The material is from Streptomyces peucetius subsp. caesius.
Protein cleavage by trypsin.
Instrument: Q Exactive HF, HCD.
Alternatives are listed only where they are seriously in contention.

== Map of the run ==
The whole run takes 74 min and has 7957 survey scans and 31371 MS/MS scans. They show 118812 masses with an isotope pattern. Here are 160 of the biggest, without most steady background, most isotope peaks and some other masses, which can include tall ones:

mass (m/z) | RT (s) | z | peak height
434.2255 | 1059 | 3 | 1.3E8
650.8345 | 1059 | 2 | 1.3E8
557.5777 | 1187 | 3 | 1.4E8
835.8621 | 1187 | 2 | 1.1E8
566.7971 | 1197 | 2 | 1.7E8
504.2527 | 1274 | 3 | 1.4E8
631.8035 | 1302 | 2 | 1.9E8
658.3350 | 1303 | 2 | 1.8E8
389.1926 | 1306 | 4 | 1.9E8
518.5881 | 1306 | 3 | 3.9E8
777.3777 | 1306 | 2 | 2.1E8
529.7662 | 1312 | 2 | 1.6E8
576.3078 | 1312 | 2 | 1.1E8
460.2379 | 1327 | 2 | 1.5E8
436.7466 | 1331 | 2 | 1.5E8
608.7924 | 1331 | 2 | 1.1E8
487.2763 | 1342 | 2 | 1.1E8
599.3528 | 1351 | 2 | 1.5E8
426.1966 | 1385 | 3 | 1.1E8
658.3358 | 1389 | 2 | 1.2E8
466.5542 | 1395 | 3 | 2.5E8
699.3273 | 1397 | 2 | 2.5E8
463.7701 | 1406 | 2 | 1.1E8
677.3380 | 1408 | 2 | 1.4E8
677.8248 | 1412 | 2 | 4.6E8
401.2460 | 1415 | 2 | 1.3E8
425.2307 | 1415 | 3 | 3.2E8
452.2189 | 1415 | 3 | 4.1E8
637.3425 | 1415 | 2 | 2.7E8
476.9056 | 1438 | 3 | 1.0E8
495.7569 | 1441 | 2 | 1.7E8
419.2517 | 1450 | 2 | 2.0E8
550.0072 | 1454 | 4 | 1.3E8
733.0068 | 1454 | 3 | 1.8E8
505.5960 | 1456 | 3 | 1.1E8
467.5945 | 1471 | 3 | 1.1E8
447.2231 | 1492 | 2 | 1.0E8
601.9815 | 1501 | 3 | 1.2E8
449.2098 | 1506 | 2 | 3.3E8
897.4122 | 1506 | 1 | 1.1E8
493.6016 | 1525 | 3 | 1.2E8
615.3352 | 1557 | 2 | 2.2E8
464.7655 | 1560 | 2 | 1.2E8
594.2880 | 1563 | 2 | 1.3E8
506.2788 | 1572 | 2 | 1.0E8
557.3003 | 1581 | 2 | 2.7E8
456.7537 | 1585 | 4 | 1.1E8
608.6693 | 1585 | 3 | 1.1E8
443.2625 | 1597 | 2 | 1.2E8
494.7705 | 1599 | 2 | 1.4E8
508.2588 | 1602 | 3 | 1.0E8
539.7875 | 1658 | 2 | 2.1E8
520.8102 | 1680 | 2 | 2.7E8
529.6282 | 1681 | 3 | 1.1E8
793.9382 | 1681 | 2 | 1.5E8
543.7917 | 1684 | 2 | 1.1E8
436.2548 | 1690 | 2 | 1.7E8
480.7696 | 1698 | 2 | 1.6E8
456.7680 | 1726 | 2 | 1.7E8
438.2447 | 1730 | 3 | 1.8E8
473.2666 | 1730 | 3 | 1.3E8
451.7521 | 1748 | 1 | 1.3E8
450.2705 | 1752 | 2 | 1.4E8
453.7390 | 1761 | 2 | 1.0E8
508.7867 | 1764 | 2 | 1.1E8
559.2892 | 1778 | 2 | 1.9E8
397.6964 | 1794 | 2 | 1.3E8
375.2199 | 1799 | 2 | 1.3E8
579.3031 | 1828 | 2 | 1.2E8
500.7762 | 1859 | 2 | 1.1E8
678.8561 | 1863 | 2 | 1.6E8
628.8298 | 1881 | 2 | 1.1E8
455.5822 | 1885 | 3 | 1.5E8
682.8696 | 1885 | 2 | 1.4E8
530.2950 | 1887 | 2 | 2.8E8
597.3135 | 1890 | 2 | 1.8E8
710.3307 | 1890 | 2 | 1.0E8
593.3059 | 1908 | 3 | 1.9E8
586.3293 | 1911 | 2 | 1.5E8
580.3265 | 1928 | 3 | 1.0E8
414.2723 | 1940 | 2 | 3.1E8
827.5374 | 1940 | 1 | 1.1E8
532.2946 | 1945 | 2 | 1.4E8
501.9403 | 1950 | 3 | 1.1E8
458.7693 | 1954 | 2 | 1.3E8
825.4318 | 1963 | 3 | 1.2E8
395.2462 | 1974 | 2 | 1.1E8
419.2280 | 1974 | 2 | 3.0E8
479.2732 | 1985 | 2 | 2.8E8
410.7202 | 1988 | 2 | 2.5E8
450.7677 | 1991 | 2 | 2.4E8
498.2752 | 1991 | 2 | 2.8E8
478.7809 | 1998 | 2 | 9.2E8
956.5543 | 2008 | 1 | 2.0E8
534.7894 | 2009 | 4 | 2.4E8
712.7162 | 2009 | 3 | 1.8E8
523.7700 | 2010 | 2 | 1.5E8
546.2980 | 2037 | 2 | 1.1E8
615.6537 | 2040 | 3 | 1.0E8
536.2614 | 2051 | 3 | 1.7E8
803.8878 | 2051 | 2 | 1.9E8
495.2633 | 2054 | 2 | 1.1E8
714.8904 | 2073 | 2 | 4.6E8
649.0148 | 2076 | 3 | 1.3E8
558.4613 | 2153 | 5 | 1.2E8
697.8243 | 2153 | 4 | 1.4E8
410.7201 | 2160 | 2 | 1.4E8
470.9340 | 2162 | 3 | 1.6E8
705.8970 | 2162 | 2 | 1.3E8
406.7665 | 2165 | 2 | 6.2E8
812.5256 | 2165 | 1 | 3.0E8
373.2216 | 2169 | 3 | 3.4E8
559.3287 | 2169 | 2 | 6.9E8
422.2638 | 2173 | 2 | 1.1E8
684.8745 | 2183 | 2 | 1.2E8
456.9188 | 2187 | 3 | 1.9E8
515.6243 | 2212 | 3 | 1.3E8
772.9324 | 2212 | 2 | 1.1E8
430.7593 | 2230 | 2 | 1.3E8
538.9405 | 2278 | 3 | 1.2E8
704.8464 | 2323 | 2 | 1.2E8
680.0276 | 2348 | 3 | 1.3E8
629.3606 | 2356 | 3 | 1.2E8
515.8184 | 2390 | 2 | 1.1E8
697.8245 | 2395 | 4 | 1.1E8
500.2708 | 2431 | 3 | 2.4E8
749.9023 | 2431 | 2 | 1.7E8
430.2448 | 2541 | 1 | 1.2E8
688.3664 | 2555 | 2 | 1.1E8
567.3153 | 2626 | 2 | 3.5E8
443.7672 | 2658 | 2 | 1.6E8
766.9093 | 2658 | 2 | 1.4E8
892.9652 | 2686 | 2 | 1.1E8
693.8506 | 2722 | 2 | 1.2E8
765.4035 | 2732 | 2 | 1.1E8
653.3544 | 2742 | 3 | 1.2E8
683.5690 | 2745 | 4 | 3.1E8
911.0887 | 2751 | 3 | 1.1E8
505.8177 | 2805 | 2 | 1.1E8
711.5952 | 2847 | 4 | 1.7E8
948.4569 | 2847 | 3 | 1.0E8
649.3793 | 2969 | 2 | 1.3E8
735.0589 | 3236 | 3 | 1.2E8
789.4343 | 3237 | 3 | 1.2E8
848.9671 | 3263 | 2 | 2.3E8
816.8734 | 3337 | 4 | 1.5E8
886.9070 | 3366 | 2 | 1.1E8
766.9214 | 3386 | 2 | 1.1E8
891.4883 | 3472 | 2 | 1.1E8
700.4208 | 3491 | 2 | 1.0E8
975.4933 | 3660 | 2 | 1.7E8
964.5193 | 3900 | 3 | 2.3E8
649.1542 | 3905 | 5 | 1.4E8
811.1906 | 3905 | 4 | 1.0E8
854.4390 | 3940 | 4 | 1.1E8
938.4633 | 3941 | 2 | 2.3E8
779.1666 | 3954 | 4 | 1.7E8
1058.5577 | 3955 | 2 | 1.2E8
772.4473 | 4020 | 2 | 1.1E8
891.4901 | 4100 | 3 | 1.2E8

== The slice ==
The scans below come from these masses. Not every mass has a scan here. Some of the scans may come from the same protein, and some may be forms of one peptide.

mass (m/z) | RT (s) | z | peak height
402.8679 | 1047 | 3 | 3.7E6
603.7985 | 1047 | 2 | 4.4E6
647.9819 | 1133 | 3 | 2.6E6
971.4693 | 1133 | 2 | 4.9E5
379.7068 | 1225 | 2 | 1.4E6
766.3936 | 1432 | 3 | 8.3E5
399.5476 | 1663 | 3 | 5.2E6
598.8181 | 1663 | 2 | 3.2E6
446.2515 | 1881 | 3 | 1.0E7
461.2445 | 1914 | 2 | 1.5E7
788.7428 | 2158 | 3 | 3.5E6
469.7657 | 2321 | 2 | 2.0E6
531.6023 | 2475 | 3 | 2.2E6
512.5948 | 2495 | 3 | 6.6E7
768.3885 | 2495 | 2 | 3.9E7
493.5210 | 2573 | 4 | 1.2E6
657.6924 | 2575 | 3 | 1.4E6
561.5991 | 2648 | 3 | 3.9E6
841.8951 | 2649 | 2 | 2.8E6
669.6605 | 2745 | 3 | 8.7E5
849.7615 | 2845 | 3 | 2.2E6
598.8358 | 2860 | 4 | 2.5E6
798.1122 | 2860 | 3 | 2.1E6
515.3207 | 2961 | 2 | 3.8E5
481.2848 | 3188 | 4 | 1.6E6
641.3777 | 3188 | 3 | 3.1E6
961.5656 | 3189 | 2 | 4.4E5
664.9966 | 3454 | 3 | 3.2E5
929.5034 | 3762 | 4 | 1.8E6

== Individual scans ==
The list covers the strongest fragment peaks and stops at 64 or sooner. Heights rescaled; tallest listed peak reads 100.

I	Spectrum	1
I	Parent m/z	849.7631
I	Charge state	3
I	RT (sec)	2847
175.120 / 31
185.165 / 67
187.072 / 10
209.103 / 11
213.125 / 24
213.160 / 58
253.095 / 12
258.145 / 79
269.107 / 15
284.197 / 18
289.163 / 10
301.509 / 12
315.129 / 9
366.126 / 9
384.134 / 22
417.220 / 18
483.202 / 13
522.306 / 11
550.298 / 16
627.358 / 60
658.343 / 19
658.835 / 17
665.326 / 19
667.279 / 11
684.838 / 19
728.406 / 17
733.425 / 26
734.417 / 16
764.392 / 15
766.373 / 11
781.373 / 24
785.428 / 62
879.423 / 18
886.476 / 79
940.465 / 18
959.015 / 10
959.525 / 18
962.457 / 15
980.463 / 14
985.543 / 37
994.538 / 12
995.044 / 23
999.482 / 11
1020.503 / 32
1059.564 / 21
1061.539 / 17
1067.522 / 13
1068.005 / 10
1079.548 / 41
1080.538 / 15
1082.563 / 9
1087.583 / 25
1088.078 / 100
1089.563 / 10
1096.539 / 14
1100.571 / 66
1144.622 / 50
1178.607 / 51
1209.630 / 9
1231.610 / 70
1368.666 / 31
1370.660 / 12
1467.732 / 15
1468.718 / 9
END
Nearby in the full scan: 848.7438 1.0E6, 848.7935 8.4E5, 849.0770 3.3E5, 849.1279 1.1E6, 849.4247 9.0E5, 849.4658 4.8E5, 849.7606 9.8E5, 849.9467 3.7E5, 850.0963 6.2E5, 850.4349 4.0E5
Possible peptides:
1) VLAEHDVDTVVHMDVTGTPLGAGGR with an M+1 precursor (0.99)
Assigned peaks: y1 = 175.120 | y3 = 289.163 | y5 = 417.220 | y7 = 627.358 | y8 = 728.406 | y9 = 785.428 | y10 = 886.476 | y11 = 985.543 | y12 = 1100.571 | y13 = 1231.610 | y14 = 1368.666 | y14^2 = 684.838 | y15 = 1467.732 | y21^2 = 1067.522 | b2 = 213.160 | b3 = 284.197 | b5 = 550.298 | b6 = 665.326 | b7 = 764.392 | b8 = 879.423 | b9 = 980.463 | b10 = 1079.548 | b11 = 1178.607 | b12^2 = 658.343 | b14^2 = 781.373 | y12-H2O = 1082.563 | b9-H2O = 962.457 | b10-H2O = 1061.539 | a2 = 185.165 | a5 = 522.306 | int HD = 253.095 | int VTG = 258.145 | int HM = 269.107 | int HMD = 384.134 | int VHMD = 483.202

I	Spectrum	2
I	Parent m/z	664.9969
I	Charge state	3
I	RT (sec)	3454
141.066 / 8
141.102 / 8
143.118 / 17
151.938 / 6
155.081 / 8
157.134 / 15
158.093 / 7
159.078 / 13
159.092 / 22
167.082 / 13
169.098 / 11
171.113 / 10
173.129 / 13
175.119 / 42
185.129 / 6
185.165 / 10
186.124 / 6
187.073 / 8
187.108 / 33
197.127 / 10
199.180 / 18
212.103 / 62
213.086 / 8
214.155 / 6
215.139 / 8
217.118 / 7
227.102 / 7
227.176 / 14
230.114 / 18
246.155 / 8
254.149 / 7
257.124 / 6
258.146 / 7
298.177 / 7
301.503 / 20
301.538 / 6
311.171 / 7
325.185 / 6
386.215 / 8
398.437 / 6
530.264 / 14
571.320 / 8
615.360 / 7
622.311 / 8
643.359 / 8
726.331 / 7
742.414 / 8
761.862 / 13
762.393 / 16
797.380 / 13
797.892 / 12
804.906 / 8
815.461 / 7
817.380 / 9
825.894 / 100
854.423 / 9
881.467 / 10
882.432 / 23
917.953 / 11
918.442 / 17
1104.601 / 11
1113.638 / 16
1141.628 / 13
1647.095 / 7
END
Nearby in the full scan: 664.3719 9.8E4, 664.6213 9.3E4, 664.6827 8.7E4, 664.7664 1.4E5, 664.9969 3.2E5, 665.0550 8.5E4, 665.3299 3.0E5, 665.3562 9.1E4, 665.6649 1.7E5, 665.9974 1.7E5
Possible peptides:
1) ASALGAATQREWENWFR (0.99)
Assigned peaks: y1 = 175.119 | y4 = 622.311 | y11^2 = 761.862 | y12^2 = 797.380 | y13^2 = 825.894 | y14^2 = 882.432 | y15^2 = 917.953 | b2 = 159.078 | b3 = 230.114 | y1-NH3 = 158.093 | y13-NH3^2 = 817.380 | b2-H2O = 141.066 | b3-H2O = 212.103 | b4-H2O = 325.185 | int LG-CO = 143.118 | int AL-CO = 157.134 | int LG = 171.113 | int AL = 185.129 | int TQR = 386.215 | Imm-W = 159.092

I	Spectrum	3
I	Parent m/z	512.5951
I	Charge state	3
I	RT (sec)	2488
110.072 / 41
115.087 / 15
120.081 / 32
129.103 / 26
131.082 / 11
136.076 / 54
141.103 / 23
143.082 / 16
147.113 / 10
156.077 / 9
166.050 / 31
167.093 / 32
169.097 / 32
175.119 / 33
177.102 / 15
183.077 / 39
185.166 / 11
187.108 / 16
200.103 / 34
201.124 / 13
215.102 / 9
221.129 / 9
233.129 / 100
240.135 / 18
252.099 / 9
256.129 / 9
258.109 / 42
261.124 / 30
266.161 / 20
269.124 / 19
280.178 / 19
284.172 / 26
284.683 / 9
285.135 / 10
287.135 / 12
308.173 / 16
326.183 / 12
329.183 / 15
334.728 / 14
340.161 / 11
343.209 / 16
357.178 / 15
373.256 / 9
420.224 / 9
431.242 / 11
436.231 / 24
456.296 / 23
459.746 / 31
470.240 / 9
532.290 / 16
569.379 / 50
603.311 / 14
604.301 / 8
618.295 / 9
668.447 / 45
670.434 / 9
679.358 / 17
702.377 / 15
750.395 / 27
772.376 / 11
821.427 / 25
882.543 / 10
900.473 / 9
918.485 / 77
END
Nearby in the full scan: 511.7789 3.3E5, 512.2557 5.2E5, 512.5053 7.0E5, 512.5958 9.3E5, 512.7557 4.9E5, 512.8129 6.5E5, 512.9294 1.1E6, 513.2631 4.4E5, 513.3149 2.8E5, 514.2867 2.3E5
Possible peptides:
1) AQSAPYPAAFTFHK (0.99)
Assigned peaks: y1 = 147.113 | y2 = 284.172 | y3 = 431.242 | y4 = 532.290 | y5 = 679.358 | y6 = 750.395 | y7 = 821.427 | y8 = 918.485 | y8^2 = 459.746 | b2 = 200.103 | b3 = 287.135 | b6 = 618.295 | y1-H2O = 129.103 | y2-H2O = 266.161 | y8-H2O = 900.473 | b2-NH3 = 183.077 | b3-H2O = 269.124 | b4-H2O = 340.161 | int PAA = 240.135 | int SAP = 256.129 | Imm-H = 110.072 | Imm-F = 120.081 | Imm-Y = 136.076

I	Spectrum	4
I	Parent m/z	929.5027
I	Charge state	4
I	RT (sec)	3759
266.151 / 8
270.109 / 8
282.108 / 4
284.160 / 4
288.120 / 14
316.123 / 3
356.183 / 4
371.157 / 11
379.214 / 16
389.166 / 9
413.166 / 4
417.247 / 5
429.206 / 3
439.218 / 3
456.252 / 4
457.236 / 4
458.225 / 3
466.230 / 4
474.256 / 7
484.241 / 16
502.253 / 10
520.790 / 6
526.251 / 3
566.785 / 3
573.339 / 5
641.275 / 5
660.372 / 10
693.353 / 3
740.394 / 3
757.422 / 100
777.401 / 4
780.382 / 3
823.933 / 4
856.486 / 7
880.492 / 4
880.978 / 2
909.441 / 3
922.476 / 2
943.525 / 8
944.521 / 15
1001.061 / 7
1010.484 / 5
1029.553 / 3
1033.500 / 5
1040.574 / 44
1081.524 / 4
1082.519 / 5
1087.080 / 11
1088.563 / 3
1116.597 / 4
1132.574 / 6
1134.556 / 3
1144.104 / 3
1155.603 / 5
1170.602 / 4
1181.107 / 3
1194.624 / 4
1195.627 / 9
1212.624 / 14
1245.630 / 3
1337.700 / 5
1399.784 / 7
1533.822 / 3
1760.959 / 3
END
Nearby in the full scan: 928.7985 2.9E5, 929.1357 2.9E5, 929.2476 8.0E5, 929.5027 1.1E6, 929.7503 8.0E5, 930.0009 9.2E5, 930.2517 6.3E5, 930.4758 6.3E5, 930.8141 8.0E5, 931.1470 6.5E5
Possible peptides:
1) TGETLPDAELDSLKKHDAILLGAIGDPSVPSGVLER with an M+1 precursor (0.90)
Assigned peaks: y3 = 417.247 | y5 = 573.339 | y6 = 660.372 | y7 = 757.422 | y7^2 = 379.214 | y8 = 856.486 | y9 = 943.525 | y10 = 1040.574 | y10^2 = 520.790 | y11 = 1155.603 | y12 = 1212.624 | b3 = 288.120 | b4 = 389.166 | b5 = 502.253 | b26^2 = 1337.700 | y7-NH3 = 740.394 | y12-H2O = 1194.624 | b3-H2O = 270.109 | b4-H2O = 371.157 | b5-H2O = 484.241 | a5 = 474.256 | int PSV-H2O = 266.151 | int PSV = 284.160 | int PDAE = 413.166 | int PDAEL = 526.251 | int PDAELD = 641.275 | y9 iso1 = 944.521 | y12-H2O iso1 = 1195.627

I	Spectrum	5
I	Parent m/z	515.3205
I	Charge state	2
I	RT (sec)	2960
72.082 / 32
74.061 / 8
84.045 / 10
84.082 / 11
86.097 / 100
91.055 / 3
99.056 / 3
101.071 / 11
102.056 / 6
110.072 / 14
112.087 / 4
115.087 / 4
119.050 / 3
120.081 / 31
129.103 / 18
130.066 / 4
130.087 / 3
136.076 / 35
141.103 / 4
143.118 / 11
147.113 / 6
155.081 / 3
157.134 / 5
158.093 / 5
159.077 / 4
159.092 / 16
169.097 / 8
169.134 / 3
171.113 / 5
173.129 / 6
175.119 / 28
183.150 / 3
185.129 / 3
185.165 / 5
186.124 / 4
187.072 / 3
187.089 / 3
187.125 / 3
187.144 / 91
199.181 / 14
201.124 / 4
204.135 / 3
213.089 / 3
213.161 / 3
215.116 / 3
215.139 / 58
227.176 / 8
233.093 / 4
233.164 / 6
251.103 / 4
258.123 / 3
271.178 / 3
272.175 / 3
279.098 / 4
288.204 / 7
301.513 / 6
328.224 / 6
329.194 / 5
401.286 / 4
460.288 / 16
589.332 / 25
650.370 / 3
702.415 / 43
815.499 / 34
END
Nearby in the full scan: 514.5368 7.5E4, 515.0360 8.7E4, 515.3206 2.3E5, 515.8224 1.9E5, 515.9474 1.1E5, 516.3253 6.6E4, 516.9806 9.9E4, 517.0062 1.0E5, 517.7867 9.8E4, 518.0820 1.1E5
Possible peptides:
1) TLILETALR (0.99)
Assigned peaks: y1 = 175.119 | y2 = 288.204 | y4 = 460.288 | y5 = 589.332 | y6 = 702.415 | y7 = 815.499 | b2 = 215.139 | b3 = 328.224 | y1-NH3 = 158.093 | y2-NH3 = 271.178 | a1 = 74.061 | a2 = 187.144 | int AL-CO = 157.134 | int AL = 185.129 | int LI-CO = 199.181 | int LI = 227.176 | Imm-E-H2O = 84.045 | Imm-L/I = 86.097 | Imm-E = 102.056 | Imm-R-NH3 = 112.087

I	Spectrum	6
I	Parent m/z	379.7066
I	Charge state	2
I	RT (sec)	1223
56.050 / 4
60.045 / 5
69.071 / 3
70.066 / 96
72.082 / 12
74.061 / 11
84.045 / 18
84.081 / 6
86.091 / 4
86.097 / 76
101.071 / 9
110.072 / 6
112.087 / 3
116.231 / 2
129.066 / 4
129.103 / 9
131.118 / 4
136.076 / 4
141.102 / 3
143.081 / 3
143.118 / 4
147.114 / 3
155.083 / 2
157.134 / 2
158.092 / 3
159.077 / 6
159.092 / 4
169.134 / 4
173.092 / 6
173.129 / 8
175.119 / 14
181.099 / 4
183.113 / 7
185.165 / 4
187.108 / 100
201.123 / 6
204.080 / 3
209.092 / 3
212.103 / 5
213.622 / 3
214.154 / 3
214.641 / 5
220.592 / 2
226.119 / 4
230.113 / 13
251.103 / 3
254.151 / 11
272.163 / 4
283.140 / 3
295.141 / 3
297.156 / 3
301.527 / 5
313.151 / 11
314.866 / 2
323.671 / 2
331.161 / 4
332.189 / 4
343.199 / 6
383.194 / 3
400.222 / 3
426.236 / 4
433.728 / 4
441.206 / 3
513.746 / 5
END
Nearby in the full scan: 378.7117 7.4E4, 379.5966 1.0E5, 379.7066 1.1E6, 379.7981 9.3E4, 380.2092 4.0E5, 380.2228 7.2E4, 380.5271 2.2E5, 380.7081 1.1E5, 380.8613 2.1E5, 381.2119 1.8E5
Possible peptides:
1) ISAATQPA (0.35)
Assigned peaks: y2 = 187.108 | b2 = 201.123 | b3 = 272.163 | b4 = 343.199 | y3-H2O = 297.156 | b2-H2O = 183.113 | b3-H2O = 254.151 | b5-H2O = 426.236 | a2 = 173.129 | int AA = 143.081 | int AT-H2O = 155.083 | int SA = 159.077 | int AT = 173.092 | int TQ-H2O = 212.103 | int QP = 226.119 | int TQ = 230.113 | int SAAT = 331.161 | Imm-S = 60.045 | Imm-P = 70.066 | Imm-T = 74.061 | Imm-Q-NH3 = 84.045 | Imm-L/I = 86.097 | Imm-Q = 101.071

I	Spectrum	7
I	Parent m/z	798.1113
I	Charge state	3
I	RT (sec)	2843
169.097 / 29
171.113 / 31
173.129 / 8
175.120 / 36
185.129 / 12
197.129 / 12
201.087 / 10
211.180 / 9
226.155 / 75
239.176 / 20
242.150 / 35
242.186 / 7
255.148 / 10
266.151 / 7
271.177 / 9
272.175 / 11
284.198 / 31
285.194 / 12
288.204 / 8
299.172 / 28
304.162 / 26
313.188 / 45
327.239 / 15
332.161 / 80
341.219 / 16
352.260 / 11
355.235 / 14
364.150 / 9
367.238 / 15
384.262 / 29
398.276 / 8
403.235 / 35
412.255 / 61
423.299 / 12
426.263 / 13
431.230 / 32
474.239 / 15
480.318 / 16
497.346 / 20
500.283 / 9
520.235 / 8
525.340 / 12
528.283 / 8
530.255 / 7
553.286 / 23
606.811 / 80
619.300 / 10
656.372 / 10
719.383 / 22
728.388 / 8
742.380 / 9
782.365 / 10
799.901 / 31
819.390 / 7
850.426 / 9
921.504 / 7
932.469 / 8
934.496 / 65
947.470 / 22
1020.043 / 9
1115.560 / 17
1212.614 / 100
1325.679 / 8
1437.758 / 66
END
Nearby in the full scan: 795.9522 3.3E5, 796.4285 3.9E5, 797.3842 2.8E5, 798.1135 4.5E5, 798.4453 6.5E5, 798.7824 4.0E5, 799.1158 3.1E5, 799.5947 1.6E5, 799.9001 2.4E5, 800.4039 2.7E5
Possible peptides:
1) AVLAGIPAYVPKPPAPPAEGPSHR (0.99)
Assigned peaks: y1 = 175.120 | y5 = 553.286 | y8 = 850.426 | y9 = 947.470 | y9^2 = 474.239 | y11 = 1115.560 | y12 = 1212.614 | y12^2 = 606.811 | y14 = 1437.758 | y14^2 = 719.383 | y18^2 = 934.496 | b2 = 171.113 | b3 = 284.198 | b4 = 355.235 | b5 = 412.255 | b6 = 525.340 | a4 = 327.239 | a5 = 384.262 | a6 = 497.346 | int PA = 169.097 | int LA = 185.129 | int VP = 197.129 | int AE = 201.087 | int PK = 226.155 | int LAG = 242.150 | int PPA = 266.151 | int PAY = 332.161 | int VLAG = 341.219 | int PAYV = 431.230 | int PAYVP = 528.283

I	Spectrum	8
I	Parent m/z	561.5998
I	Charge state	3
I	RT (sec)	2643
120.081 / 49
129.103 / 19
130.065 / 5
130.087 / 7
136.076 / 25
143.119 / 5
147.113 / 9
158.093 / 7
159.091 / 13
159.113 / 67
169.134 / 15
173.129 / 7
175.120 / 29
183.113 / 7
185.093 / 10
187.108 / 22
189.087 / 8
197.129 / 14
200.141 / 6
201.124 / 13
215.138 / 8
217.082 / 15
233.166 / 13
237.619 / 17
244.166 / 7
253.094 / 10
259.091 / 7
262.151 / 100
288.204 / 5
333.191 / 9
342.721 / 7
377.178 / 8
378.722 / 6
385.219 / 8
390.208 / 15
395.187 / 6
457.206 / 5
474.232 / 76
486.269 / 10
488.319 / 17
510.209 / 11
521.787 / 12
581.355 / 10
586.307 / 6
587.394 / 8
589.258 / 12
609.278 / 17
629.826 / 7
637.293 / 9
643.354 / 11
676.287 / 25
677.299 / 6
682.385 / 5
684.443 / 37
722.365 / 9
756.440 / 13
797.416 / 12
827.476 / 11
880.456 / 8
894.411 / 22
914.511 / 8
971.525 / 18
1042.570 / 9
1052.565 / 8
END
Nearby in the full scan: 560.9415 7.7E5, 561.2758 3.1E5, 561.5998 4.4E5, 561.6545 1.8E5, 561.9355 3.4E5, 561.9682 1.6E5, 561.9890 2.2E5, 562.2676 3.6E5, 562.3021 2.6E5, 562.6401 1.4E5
Possible peptides:
1) WAHDVLGDLSDPDSR (0.99)
Assigned peaks: y1 = 175.120 | y2 = 262.151 | y3 = 377.178 | y4 = 474.232 | y4^2 = 237.619 | y5 = 589.258 | y6 = 676.287 | b3 = 395.187 | b4 = 510.209 | b5 = 609.278 | b6 = 722.365 | b8 = 894.411 | y1-NH3 = 158.093 | y4-NH3 = 457.206 | b3-H2O^2 = 189.087 | Imm-W = 159.091

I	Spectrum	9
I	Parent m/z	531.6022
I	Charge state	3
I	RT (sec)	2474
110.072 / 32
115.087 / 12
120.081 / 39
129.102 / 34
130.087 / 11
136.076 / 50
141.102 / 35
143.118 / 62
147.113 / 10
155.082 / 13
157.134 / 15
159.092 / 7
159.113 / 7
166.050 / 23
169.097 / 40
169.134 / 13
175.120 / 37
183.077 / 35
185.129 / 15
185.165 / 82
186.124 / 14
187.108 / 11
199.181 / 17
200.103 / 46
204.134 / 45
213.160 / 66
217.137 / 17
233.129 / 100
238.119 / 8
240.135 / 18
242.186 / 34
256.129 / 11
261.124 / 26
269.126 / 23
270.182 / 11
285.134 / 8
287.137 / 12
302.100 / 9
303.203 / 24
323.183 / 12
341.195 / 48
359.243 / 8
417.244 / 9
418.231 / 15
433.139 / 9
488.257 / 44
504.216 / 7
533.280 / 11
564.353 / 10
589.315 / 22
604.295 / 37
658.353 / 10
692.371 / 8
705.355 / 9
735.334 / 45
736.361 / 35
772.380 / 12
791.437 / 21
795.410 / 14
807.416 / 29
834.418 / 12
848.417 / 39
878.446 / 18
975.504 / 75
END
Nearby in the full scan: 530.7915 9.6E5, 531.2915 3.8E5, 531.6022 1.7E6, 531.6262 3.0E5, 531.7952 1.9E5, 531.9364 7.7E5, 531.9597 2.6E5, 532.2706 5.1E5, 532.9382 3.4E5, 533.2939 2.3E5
Relative to scan 3, the neutral mass is about 57.02 Da heavier. Recurring here: scan 3's b2, b3 and y1. Shifted by that mass: scan 3's y2 to 341.195, y3 to 488.257, y4 to 589.315, y6 to 807.416, y7 to 878.446.
Possible peptides:
1) AQSAPYPAAFTFH[+57.0215]K (0.55)
2) AQSAPYPAAFTFHK[+57.0215] (0.20)
The fragments leave the site open.
Assigned peaks under the best match: y1 = 147.113 | y2 = 341.195 | y3 = 488.257 | y4 = 589.315 | y6 = 807.416 | y7 = 878.446 | y8 = 975.504 | b2 = 200.103 | b3 = 287.137 | y1-H2O = 129.102 | y1-NH3 = 130.087 | y2-H2O = 323.183 | b2-NH3 = 183.077 | b3-H2O = 269.126 | int SAP-H2O = 238.119 | int PAA = 240.135 | int SAP = 256.129 | Imm-H = 110.072 | Imm-F = 120.081 | Imm-Y = 136.076

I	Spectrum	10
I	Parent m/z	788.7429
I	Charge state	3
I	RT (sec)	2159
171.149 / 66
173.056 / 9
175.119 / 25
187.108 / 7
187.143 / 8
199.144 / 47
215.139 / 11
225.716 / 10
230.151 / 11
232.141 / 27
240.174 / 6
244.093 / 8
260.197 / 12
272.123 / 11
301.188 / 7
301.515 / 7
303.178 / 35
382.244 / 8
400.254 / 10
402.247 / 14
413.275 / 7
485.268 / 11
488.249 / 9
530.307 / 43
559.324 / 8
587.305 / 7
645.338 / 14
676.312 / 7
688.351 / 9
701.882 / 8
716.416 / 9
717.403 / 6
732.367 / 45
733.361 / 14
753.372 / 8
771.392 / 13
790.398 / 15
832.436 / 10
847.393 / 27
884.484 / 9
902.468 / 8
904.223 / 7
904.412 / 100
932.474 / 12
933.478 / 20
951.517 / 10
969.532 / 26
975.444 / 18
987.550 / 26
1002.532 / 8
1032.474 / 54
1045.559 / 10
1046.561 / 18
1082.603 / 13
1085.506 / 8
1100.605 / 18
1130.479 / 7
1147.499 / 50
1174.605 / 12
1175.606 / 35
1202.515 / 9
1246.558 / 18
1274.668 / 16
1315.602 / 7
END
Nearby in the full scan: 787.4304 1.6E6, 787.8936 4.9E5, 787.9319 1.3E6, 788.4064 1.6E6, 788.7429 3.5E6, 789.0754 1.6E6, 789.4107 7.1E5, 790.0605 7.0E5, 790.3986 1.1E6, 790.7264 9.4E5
Possible peptides: no peptide assigned
Several fragments fit a peptide of similar m/z: ATKVELTDAAGTLAGR [z=2] - y1 = 175.119 | y2 = 232.141 | b3 = 301.188 | y3 = 303.178 | b4 = 400.254 | y10 = 932.474 | y11 = 1045.559 | y12 = 1174.605

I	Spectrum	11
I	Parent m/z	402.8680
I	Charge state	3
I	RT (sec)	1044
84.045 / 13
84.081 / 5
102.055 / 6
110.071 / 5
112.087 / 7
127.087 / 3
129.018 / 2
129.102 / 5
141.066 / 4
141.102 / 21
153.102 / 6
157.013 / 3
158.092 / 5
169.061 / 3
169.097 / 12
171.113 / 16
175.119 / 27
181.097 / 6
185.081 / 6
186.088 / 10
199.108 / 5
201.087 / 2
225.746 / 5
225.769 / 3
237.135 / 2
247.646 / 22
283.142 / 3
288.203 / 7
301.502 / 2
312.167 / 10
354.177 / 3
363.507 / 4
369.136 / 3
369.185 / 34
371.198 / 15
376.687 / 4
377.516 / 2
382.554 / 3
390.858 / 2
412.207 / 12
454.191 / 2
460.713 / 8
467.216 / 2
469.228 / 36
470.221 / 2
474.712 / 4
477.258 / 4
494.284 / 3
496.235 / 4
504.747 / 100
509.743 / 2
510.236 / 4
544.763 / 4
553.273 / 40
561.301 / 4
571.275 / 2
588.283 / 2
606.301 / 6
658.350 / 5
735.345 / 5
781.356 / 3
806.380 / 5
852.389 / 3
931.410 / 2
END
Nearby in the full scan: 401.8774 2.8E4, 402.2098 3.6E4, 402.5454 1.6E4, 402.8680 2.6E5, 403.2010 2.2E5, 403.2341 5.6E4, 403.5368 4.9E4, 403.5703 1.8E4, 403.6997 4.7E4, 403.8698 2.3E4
Possible peptides:
1) TPANAEEYRR (0.99)
Assigned peaks: y1 = 175.119 | y3 = 494.284 | y3^2 = 247.646 | y4^2 = 312.167 | y5^2 = 376.687 | y6^2 = 412.207 | y7^2 = 469.228 | y8^2 = 504.747 | y9^2 = 553.273 | y9^3 = 369.185 | b2 = 199.108 | y1-NH3 = 158.092 | y3-NH3 = 477.258 | y4-NH3 = 606.301 | y5-NH3 = 735.345 | y6-NH3 = 806.380 | y7-NH3^2 = 460.713 | y8-NH3^2 = 496.235 | y9-NH3^2 = 544.763 | b2-H2O = 181.097 | a2 = 171.113 | int PA-CO = 141.102 | int PA = 169.097 | int AN = 186.088 | int AE = 201.087 | int PAN = 283.142 | int PANA = 354.177 | Imm-E-H2O = 84.045 | Imm-E = 102.055 | Imm-R-NH3 = 112.087

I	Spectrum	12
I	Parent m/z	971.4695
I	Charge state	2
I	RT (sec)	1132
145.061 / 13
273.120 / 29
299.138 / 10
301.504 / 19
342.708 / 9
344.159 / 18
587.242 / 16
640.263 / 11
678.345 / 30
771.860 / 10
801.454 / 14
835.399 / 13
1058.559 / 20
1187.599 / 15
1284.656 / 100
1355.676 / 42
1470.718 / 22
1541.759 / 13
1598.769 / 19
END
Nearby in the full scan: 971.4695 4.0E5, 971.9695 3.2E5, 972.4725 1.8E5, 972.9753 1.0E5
Possible peptides:
1) SGQAGADAPEGAERPAASTAK (0.99)
Assigned peaks: y8 = 801.454 | y11 = 1058.559 | y12 = 1187.599 | y13 = 1284.656 | y14 = 1355.676 | y14^2 = 678.345 | y15 = 1470.718 | y16 = 1541.759 | y17 = 1598.769 | y18^2 = 835.399 | b2 = 145.061 | b3 = 273.120 | b4 = 344.159 | b7 = 587.242 | b8-H2O = 640.263

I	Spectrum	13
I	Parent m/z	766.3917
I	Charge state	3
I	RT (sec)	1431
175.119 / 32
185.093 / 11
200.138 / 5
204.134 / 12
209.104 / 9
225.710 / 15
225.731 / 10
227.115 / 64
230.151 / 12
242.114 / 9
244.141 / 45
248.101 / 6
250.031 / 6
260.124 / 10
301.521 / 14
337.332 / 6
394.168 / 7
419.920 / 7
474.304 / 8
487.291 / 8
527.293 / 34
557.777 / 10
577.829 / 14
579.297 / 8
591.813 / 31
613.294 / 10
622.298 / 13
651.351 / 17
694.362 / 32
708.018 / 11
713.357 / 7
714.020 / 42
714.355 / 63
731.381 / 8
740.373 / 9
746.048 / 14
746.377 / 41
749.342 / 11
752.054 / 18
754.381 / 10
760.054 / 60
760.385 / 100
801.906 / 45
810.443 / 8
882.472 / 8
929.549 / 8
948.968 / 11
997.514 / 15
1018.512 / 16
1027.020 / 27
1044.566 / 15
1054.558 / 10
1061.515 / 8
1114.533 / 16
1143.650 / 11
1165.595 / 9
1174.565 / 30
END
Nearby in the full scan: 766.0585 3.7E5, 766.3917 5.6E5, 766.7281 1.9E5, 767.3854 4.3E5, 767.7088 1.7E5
Possible peptides: not identified

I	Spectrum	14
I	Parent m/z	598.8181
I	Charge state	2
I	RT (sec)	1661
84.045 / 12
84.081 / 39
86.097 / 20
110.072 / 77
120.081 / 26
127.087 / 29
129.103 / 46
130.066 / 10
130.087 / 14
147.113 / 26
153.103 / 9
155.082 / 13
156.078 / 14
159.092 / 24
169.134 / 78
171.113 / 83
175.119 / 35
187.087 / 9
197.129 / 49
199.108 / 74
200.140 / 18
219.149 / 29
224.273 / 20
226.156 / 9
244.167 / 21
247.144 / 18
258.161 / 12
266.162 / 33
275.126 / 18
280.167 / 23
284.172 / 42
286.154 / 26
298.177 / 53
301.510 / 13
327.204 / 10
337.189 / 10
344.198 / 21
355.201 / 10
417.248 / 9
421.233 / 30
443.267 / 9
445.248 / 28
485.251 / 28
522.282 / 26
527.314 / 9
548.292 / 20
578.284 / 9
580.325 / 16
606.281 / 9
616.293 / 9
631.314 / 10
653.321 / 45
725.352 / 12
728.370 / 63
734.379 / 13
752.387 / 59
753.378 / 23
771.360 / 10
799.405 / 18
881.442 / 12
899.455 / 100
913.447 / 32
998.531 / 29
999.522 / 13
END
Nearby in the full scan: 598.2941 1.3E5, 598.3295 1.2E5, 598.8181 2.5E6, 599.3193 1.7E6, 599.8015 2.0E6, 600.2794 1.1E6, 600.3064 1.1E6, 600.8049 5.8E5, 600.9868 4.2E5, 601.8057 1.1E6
Possible peptides:
1) TPVFVMTHHK (0.99)
Assigned peaks: y1 = 147.113 | y2 = 284.172 | y3 = 421.233 | y4 = 522.282 | y5 = 653.321 | y6 = 752.387 | y7 = 899.455 | y8 = 998.531 | y9^2 = 548.292 | b2 = 199.108 | b3 = 298.177 | b4 = 445.248 | b8 = 913.447 | y1-H2O = 129.103 | y1-NH3 = 130.087 | y2-H2O = 266.162 | y6-H2O = 734.379 | y7-H2O = 881.442 | b3-H2O = 280.167 | a2 = 171.113 | a4 = 417.248 | int PV-CO = 169.134 | int PV = 197.129 | int VF-CO = 219.149 | int VF = 247.144 | int HH = 275.126 | int PVF = 344.198 | int PVFV = 443.267 | Imm-K-NH3 = 84.081 | Imm-H = 110.072 | Imm-F = 120.081

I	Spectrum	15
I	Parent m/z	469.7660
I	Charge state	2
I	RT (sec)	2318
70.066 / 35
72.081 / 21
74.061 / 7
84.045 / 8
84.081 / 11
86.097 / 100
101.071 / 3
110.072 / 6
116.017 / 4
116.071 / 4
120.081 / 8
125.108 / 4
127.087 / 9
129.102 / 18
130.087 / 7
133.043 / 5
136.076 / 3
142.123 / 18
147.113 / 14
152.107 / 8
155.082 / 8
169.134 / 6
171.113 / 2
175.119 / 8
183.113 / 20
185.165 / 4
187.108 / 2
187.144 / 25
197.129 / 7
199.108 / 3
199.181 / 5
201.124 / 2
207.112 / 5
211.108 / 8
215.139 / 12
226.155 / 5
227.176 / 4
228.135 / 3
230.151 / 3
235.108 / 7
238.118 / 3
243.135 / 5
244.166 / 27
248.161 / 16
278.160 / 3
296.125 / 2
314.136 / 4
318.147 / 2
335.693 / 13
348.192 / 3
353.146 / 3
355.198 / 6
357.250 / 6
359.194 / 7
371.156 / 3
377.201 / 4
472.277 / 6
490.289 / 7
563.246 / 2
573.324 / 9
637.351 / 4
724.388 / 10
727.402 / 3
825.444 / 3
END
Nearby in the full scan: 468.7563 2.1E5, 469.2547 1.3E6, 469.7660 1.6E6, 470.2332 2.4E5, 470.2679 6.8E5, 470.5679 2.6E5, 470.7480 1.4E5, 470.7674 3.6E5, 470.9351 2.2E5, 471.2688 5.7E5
Possible peptides:
1) LTSFLETK (0.99)
Assigned peaks: y1 = 147.113 | y2 = 248.161 | y3 = 377.201 | y4 = 490.289 | y5 = 637.351 | y6 = 724.388 | b2 = 215.139 | y1-H2O = 129.102 | y1-NH3 = 130.087 | y2-H2O = 230.151 | y3-H2O = 359.194 | y4-H2O = 472.277 | b2-H2O = 197.129 | a2 = 187.144 | int SFL = 348.192 | Imm-T = 74.061 | Imm-E-H2O = 84.045 | Imm-K-NH3 = 84.081 | Imm-L/I = 86.097 | Imm-F = 120.081

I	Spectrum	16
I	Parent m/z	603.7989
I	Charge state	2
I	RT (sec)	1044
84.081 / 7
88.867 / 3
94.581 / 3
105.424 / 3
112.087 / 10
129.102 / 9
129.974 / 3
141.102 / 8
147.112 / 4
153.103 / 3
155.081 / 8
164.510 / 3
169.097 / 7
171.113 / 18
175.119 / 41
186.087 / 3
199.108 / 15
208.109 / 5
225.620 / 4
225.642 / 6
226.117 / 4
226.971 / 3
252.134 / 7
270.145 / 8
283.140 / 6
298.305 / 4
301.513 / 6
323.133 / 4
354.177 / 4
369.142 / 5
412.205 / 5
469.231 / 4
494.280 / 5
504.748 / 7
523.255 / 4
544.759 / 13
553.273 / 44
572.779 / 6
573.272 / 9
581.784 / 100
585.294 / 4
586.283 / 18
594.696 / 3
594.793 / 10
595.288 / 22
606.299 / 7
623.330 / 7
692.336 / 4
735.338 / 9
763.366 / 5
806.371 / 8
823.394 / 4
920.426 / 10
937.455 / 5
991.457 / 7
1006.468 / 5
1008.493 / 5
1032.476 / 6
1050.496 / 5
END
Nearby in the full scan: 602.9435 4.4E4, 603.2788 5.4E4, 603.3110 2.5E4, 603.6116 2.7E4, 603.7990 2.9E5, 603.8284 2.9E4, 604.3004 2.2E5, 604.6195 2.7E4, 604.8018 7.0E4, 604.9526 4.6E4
The same neutral mass as scan 11, in a different charge state and at about the same time. Recurring here: that scan's b2, y1, y3, y6^2, y7^2, y8^2 and y9^2.
Possible peptides:
1) TPANAEEYRR (0.99)
Assigned peaks: y1 = 175.119 | y3 = 494.280 | y4 = 623.330 | y6 = 823.394 | y6^2 = 412.205 | y7 = 937.455 | y7^2 = 469.231 | y8 = 1008.493 | y8^2 = 504.748 | y9^2 = 553.273 | b2 = 199.108 | b3 = 270.145 | b9 = 1032.476 | y4-NH3 = 606.299 | y5-NH3 = 735.338 | y6-NH3 = 806.371 | y7-NH3 = 920.426 | y8-NH3 = 991.457 | y9-NH3^2 = 544.759 | b3-H2O = 252.134 | a2 = 171.113 | p-H2O^2 = 594.793 | p-NH3^2 = 595.288 | int PA-CO = 141.102 | int PA = 169.097 | int AN = 186.087 | int PAN = 283.140 | int PANA = 354.177 | Imm-R-NH3 = 112.087

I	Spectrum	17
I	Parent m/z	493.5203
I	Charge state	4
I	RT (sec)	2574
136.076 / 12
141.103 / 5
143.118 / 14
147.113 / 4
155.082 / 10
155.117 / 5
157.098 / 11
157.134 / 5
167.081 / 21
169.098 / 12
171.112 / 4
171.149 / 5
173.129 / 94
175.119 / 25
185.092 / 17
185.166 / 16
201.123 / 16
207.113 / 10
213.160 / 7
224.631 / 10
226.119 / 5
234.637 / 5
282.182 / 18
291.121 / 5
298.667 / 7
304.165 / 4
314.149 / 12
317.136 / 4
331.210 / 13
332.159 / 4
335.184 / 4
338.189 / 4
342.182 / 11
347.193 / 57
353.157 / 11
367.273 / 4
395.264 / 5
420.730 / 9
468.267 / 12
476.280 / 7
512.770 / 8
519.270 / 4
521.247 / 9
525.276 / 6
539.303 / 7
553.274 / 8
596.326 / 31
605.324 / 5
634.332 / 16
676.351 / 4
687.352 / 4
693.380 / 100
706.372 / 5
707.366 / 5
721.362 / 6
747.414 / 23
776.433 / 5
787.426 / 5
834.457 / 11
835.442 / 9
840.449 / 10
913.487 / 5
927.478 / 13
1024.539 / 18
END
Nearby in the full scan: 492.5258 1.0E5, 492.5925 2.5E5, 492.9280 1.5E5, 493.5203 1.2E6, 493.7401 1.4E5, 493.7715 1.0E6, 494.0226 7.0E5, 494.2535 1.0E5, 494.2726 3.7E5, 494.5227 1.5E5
Possible peptides:
1) TVNTHPALLPSFPGAHGVR (0.99)
Assigned peaks: y1 = 175.119 | y3 = 331.210 | y4 = 468.267 | y4^2 = 234.637 | y5 = 539.303 | y6 = 596.326 | y6^2 = 298.667 | y7 = 693.380 | y7^2 = 347.193 | y8 = 840.449 | y8^2 = 420.730 | y9 = 927.478 | y10 = 1024.539 | y10^2 = 512.770 | y10^3 = 342.182 | b2 = 201.123 | b5 = 553.274 | b7 = 721.362 | y7-NH3 = 676.351 | a2 = 173.129 | a5 = 525.276 | int PA-CO = 141.103 | int PG = 155.082 | int GV = 157.098 | int PS-H2O = 167.081 | int PA = 169.098 | int PS = 185.092 | int PGA = 226.119 | int PAL = 282.182 | int PSF-H2O = 314.149 | int PSF = 332.159 | int NTH = 353.157 | int PALL = 395.264 | int PGAHGV = 519.270

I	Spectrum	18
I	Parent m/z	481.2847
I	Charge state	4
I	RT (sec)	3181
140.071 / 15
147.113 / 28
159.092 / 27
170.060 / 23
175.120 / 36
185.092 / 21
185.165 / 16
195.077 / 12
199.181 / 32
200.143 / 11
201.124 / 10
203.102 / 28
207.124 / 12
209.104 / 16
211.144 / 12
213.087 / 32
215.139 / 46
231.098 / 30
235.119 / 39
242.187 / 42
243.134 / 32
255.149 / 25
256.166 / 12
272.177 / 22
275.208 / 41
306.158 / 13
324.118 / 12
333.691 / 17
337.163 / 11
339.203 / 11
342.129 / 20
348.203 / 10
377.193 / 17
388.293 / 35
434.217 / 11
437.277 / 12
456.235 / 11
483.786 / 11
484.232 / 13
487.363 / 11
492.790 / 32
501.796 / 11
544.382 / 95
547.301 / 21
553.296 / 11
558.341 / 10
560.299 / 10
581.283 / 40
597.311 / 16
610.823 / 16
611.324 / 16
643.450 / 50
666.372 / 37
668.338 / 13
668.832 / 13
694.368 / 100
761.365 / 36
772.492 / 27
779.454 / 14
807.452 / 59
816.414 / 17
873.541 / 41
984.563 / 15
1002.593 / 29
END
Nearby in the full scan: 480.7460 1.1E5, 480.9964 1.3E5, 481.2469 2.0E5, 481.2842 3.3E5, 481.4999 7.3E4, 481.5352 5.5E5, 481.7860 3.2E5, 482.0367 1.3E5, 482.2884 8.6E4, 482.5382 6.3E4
Possible peptides:
1) LPHAAGFLIETEVGVLKK (0.99)
Assigned peaks: y1 = 147.113 | y2 = 275.208 | y3 = 388.293 | y4 = 487.363 | y5 = 544.382 | y6 = 643.450 | y7 = 772.492 | y8 = 873.541 | y8^2 = 437.277 | y9 = 1002.593 | y9^2 = 501.796 | y10^2 = 558.341 | b2 = 211.144 | b3 = 348.203 | b6 = 547.301 | b7 = 694.368 | b8 = 807.452 | y9-H2O^2 = 492.790 | y15-NH3^2 = 779.454 | a7 = 666.372 | int ET-CO = 203.102 | int PH-CO = 207.124 | int HA = 209.104 | int ET-H2O = 213.087 | int IE-CO = 215.139 | int ET = 231.098 | int PH = 235.119 | int LK = 242.187 | int IE = 243.134 | int VGV = 256.166 | int PHA = 306.158 | int HAAG = 337.163 | int PHAA = 377.193 | int PHAAG = 434.217 | int PHAAGF = 581.283

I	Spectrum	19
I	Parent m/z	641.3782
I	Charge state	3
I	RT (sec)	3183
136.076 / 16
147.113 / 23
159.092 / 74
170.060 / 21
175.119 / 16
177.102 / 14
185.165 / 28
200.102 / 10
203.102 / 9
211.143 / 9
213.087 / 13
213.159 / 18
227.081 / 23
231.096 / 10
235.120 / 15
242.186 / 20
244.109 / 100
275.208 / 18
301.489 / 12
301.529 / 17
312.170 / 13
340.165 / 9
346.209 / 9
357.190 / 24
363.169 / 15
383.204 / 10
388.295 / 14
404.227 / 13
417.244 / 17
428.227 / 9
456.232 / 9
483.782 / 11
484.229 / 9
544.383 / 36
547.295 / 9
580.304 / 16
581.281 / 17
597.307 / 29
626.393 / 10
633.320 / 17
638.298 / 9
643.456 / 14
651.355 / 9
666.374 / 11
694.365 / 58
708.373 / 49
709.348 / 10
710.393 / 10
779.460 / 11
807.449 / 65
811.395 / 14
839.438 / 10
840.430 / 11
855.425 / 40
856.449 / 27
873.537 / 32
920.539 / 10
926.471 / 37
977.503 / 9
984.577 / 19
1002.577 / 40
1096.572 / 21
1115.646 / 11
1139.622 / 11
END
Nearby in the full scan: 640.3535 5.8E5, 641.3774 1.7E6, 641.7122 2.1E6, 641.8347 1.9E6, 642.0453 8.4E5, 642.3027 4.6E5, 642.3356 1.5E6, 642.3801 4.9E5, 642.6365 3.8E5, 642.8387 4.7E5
The same neutral mass as scan 18, in a different charge state and at about the same time. Shared peaks include that scan's b8, y1, y2, y3, y5, y6, y8 and y9.
Possible peptides:
1) LPHAAGFLIETEVGVLKK (0.99)
Assigned peaks: y1 = 147.113 | y2 = 275.208 | y3 = 388.295 | y5 = 544.383 | y6 = 643.456 | y8 = 873.537 | y9 = 1002.577 | y10 = 1115.646 | b2 = 211.143 | b6 = 547.295 | b7 = 694.365 | b8 = 807.449 | b8^2 = 404.227 | b9 = 920.539 | y9-H2O = 984.577 | y15-NH3^2 = 779.460 | a7 = 666.374 | int AAG = 200.102 | int PHAAGF = 581.281
Likely also present: WGIAFGAYAQAK [z=2] - b2 = 244.109 | y3 = 346.209 | b3 = 357.190 | y4 = 417.244 | b4 = 428.227 | y5 = 580.304 | y9 = 926.471 | y11 = 1096.572

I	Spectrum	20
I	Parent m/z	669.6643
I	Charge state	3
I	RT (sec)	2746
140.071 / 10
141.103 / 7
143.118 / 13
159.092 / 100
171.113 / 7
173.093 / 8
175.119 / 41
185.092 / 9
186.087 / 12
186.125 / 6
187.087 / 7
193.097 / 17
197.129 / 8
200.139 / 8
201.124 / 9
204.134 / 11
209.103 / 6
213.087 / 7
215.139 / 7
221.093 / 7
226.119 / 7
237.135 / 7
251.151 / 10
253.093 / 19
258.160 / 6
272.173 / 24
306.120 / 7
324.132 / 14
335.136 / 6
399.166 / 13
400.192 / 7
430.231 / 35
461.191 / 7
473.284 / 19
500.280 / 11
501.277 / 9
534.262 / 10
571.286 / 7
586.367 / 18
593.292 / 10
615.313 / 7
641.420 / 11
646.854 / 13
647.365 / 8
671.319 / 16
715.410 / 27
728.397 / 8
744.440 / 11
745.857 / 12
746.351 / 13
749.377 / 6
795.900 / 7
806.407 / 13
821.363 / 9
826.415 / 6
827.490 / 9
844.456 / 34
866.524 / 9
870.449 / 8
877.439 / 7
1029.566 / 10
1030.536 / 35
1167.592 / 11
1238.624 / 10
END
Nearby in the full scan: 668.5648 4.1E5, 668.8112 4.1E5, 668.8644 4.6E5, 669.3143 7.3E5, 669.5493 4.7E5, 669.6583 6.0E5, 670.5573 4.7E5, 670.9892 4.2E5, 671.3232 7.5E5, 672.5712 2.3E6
Possible peptides:
1) ETWVHDAHWEELAQVR with an M+1 precursor (0.90)
Assigned peaks: y1 = 175.119 | y4 = 473.284 | y5 = 586.367 | y6 = 715.410 | y7 = 844.456 | y8 = 1030.536 | y9 = 1167.592 | y10 = 1238.624 | y12^2 = 745.857 | b2-H2O = 213.087 | b3-H2O = 399.166 | b7-H2O = 821.363 | int HDA = 324.132 | int HDAH = 461.191 | Imm-W = 159.092

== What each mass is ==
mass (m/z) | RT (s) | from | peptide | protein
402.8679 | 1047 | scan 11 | TPANAEEYRR | -
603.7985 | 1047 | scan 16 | TPANAEEYRR | -
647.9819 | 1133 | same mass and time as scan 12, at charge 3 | SGQAGADAPEGAERPAASTAK | -
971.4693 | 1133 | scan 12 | SGQAGADAPEGAERPAASTAK | -
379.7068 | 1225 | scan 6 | ISAATQPA (only a guess) | -
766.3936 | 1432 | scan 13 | unknown | -
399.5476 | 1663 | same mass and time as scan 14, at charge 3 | TPVFVMTHHK | -
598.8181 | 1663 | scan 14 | TPVFVMTHHK | -
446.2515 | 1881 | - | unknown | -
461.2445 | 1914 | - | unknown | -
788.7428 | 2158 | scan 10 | unknown | -
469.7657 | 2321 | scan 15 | LTSFLETK | -
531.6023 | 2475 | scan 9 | AQSAPYPAAFTFH[+57.0215]K (uncertain) | -
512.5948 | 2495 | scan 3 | AQSAPYPAAFTFHK | -
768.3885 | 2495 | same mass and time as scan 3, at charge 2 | AQSAPYPAAFTFHK | -
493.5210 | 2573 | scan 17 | TVNTHPALLPSFPGAHGVR | -
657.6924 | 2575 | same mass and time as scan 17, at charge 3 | TVNTHPALLPSFPGAHGVR | -
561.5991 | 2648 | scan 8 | WAHDVLGDLSDPDSR | -
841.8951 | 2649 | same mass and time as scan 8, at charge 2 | WAHDVLGDLSDPDSR | -
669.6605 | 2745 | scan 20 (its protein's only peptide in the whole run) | ETWVHDAHWEELAQVR with an M+1 precursor | Alpha/beta hydrolase (A0ABY6IHQ8) (rests on one peptide)
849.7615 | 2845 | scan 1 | VLAEHDVDTVVHMDVTGTPLGAGGR with an M+1 precursor | -
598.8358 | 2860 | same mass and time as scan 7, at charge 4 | AVLAGIPAYVPKPPAPPAEGPSHR | -
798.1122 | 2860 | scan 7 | AVLAGIPAYVPKPPAPPAEGPSHR | -
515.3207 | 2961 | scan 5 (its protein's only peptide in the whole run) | TLILETALR | TetR family transcriptional regulator (A0ABY6IB83) (rests on one peptide)
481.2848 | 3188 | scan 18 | LPHAAGFLIETEVGVLKK | -
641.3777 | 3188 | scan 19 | LPHAAGFLIETEVGVLKK | -
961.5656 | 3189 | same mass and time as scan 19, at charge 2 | LPHAAGFLIETEVGVLKK | -
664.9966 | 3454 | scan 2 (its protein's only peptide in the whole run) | ASALGAATQREWENWFR | Alpha/beta hydrolase (A0ABY6IHQ8) (rests on one peptide)
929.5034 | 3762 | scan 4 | TGETLPDAELDSLKKHDAILLGAIGDPSVPSGVLER with an M+1 precursor | -

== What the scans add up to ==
- Scans 2 and 20: 2 peptides of Alpha/beta hydrolase (OGH68_15795, A0ABY6IHQ8). These scans cover residues 135-151 and 210-225 of its 287 residues.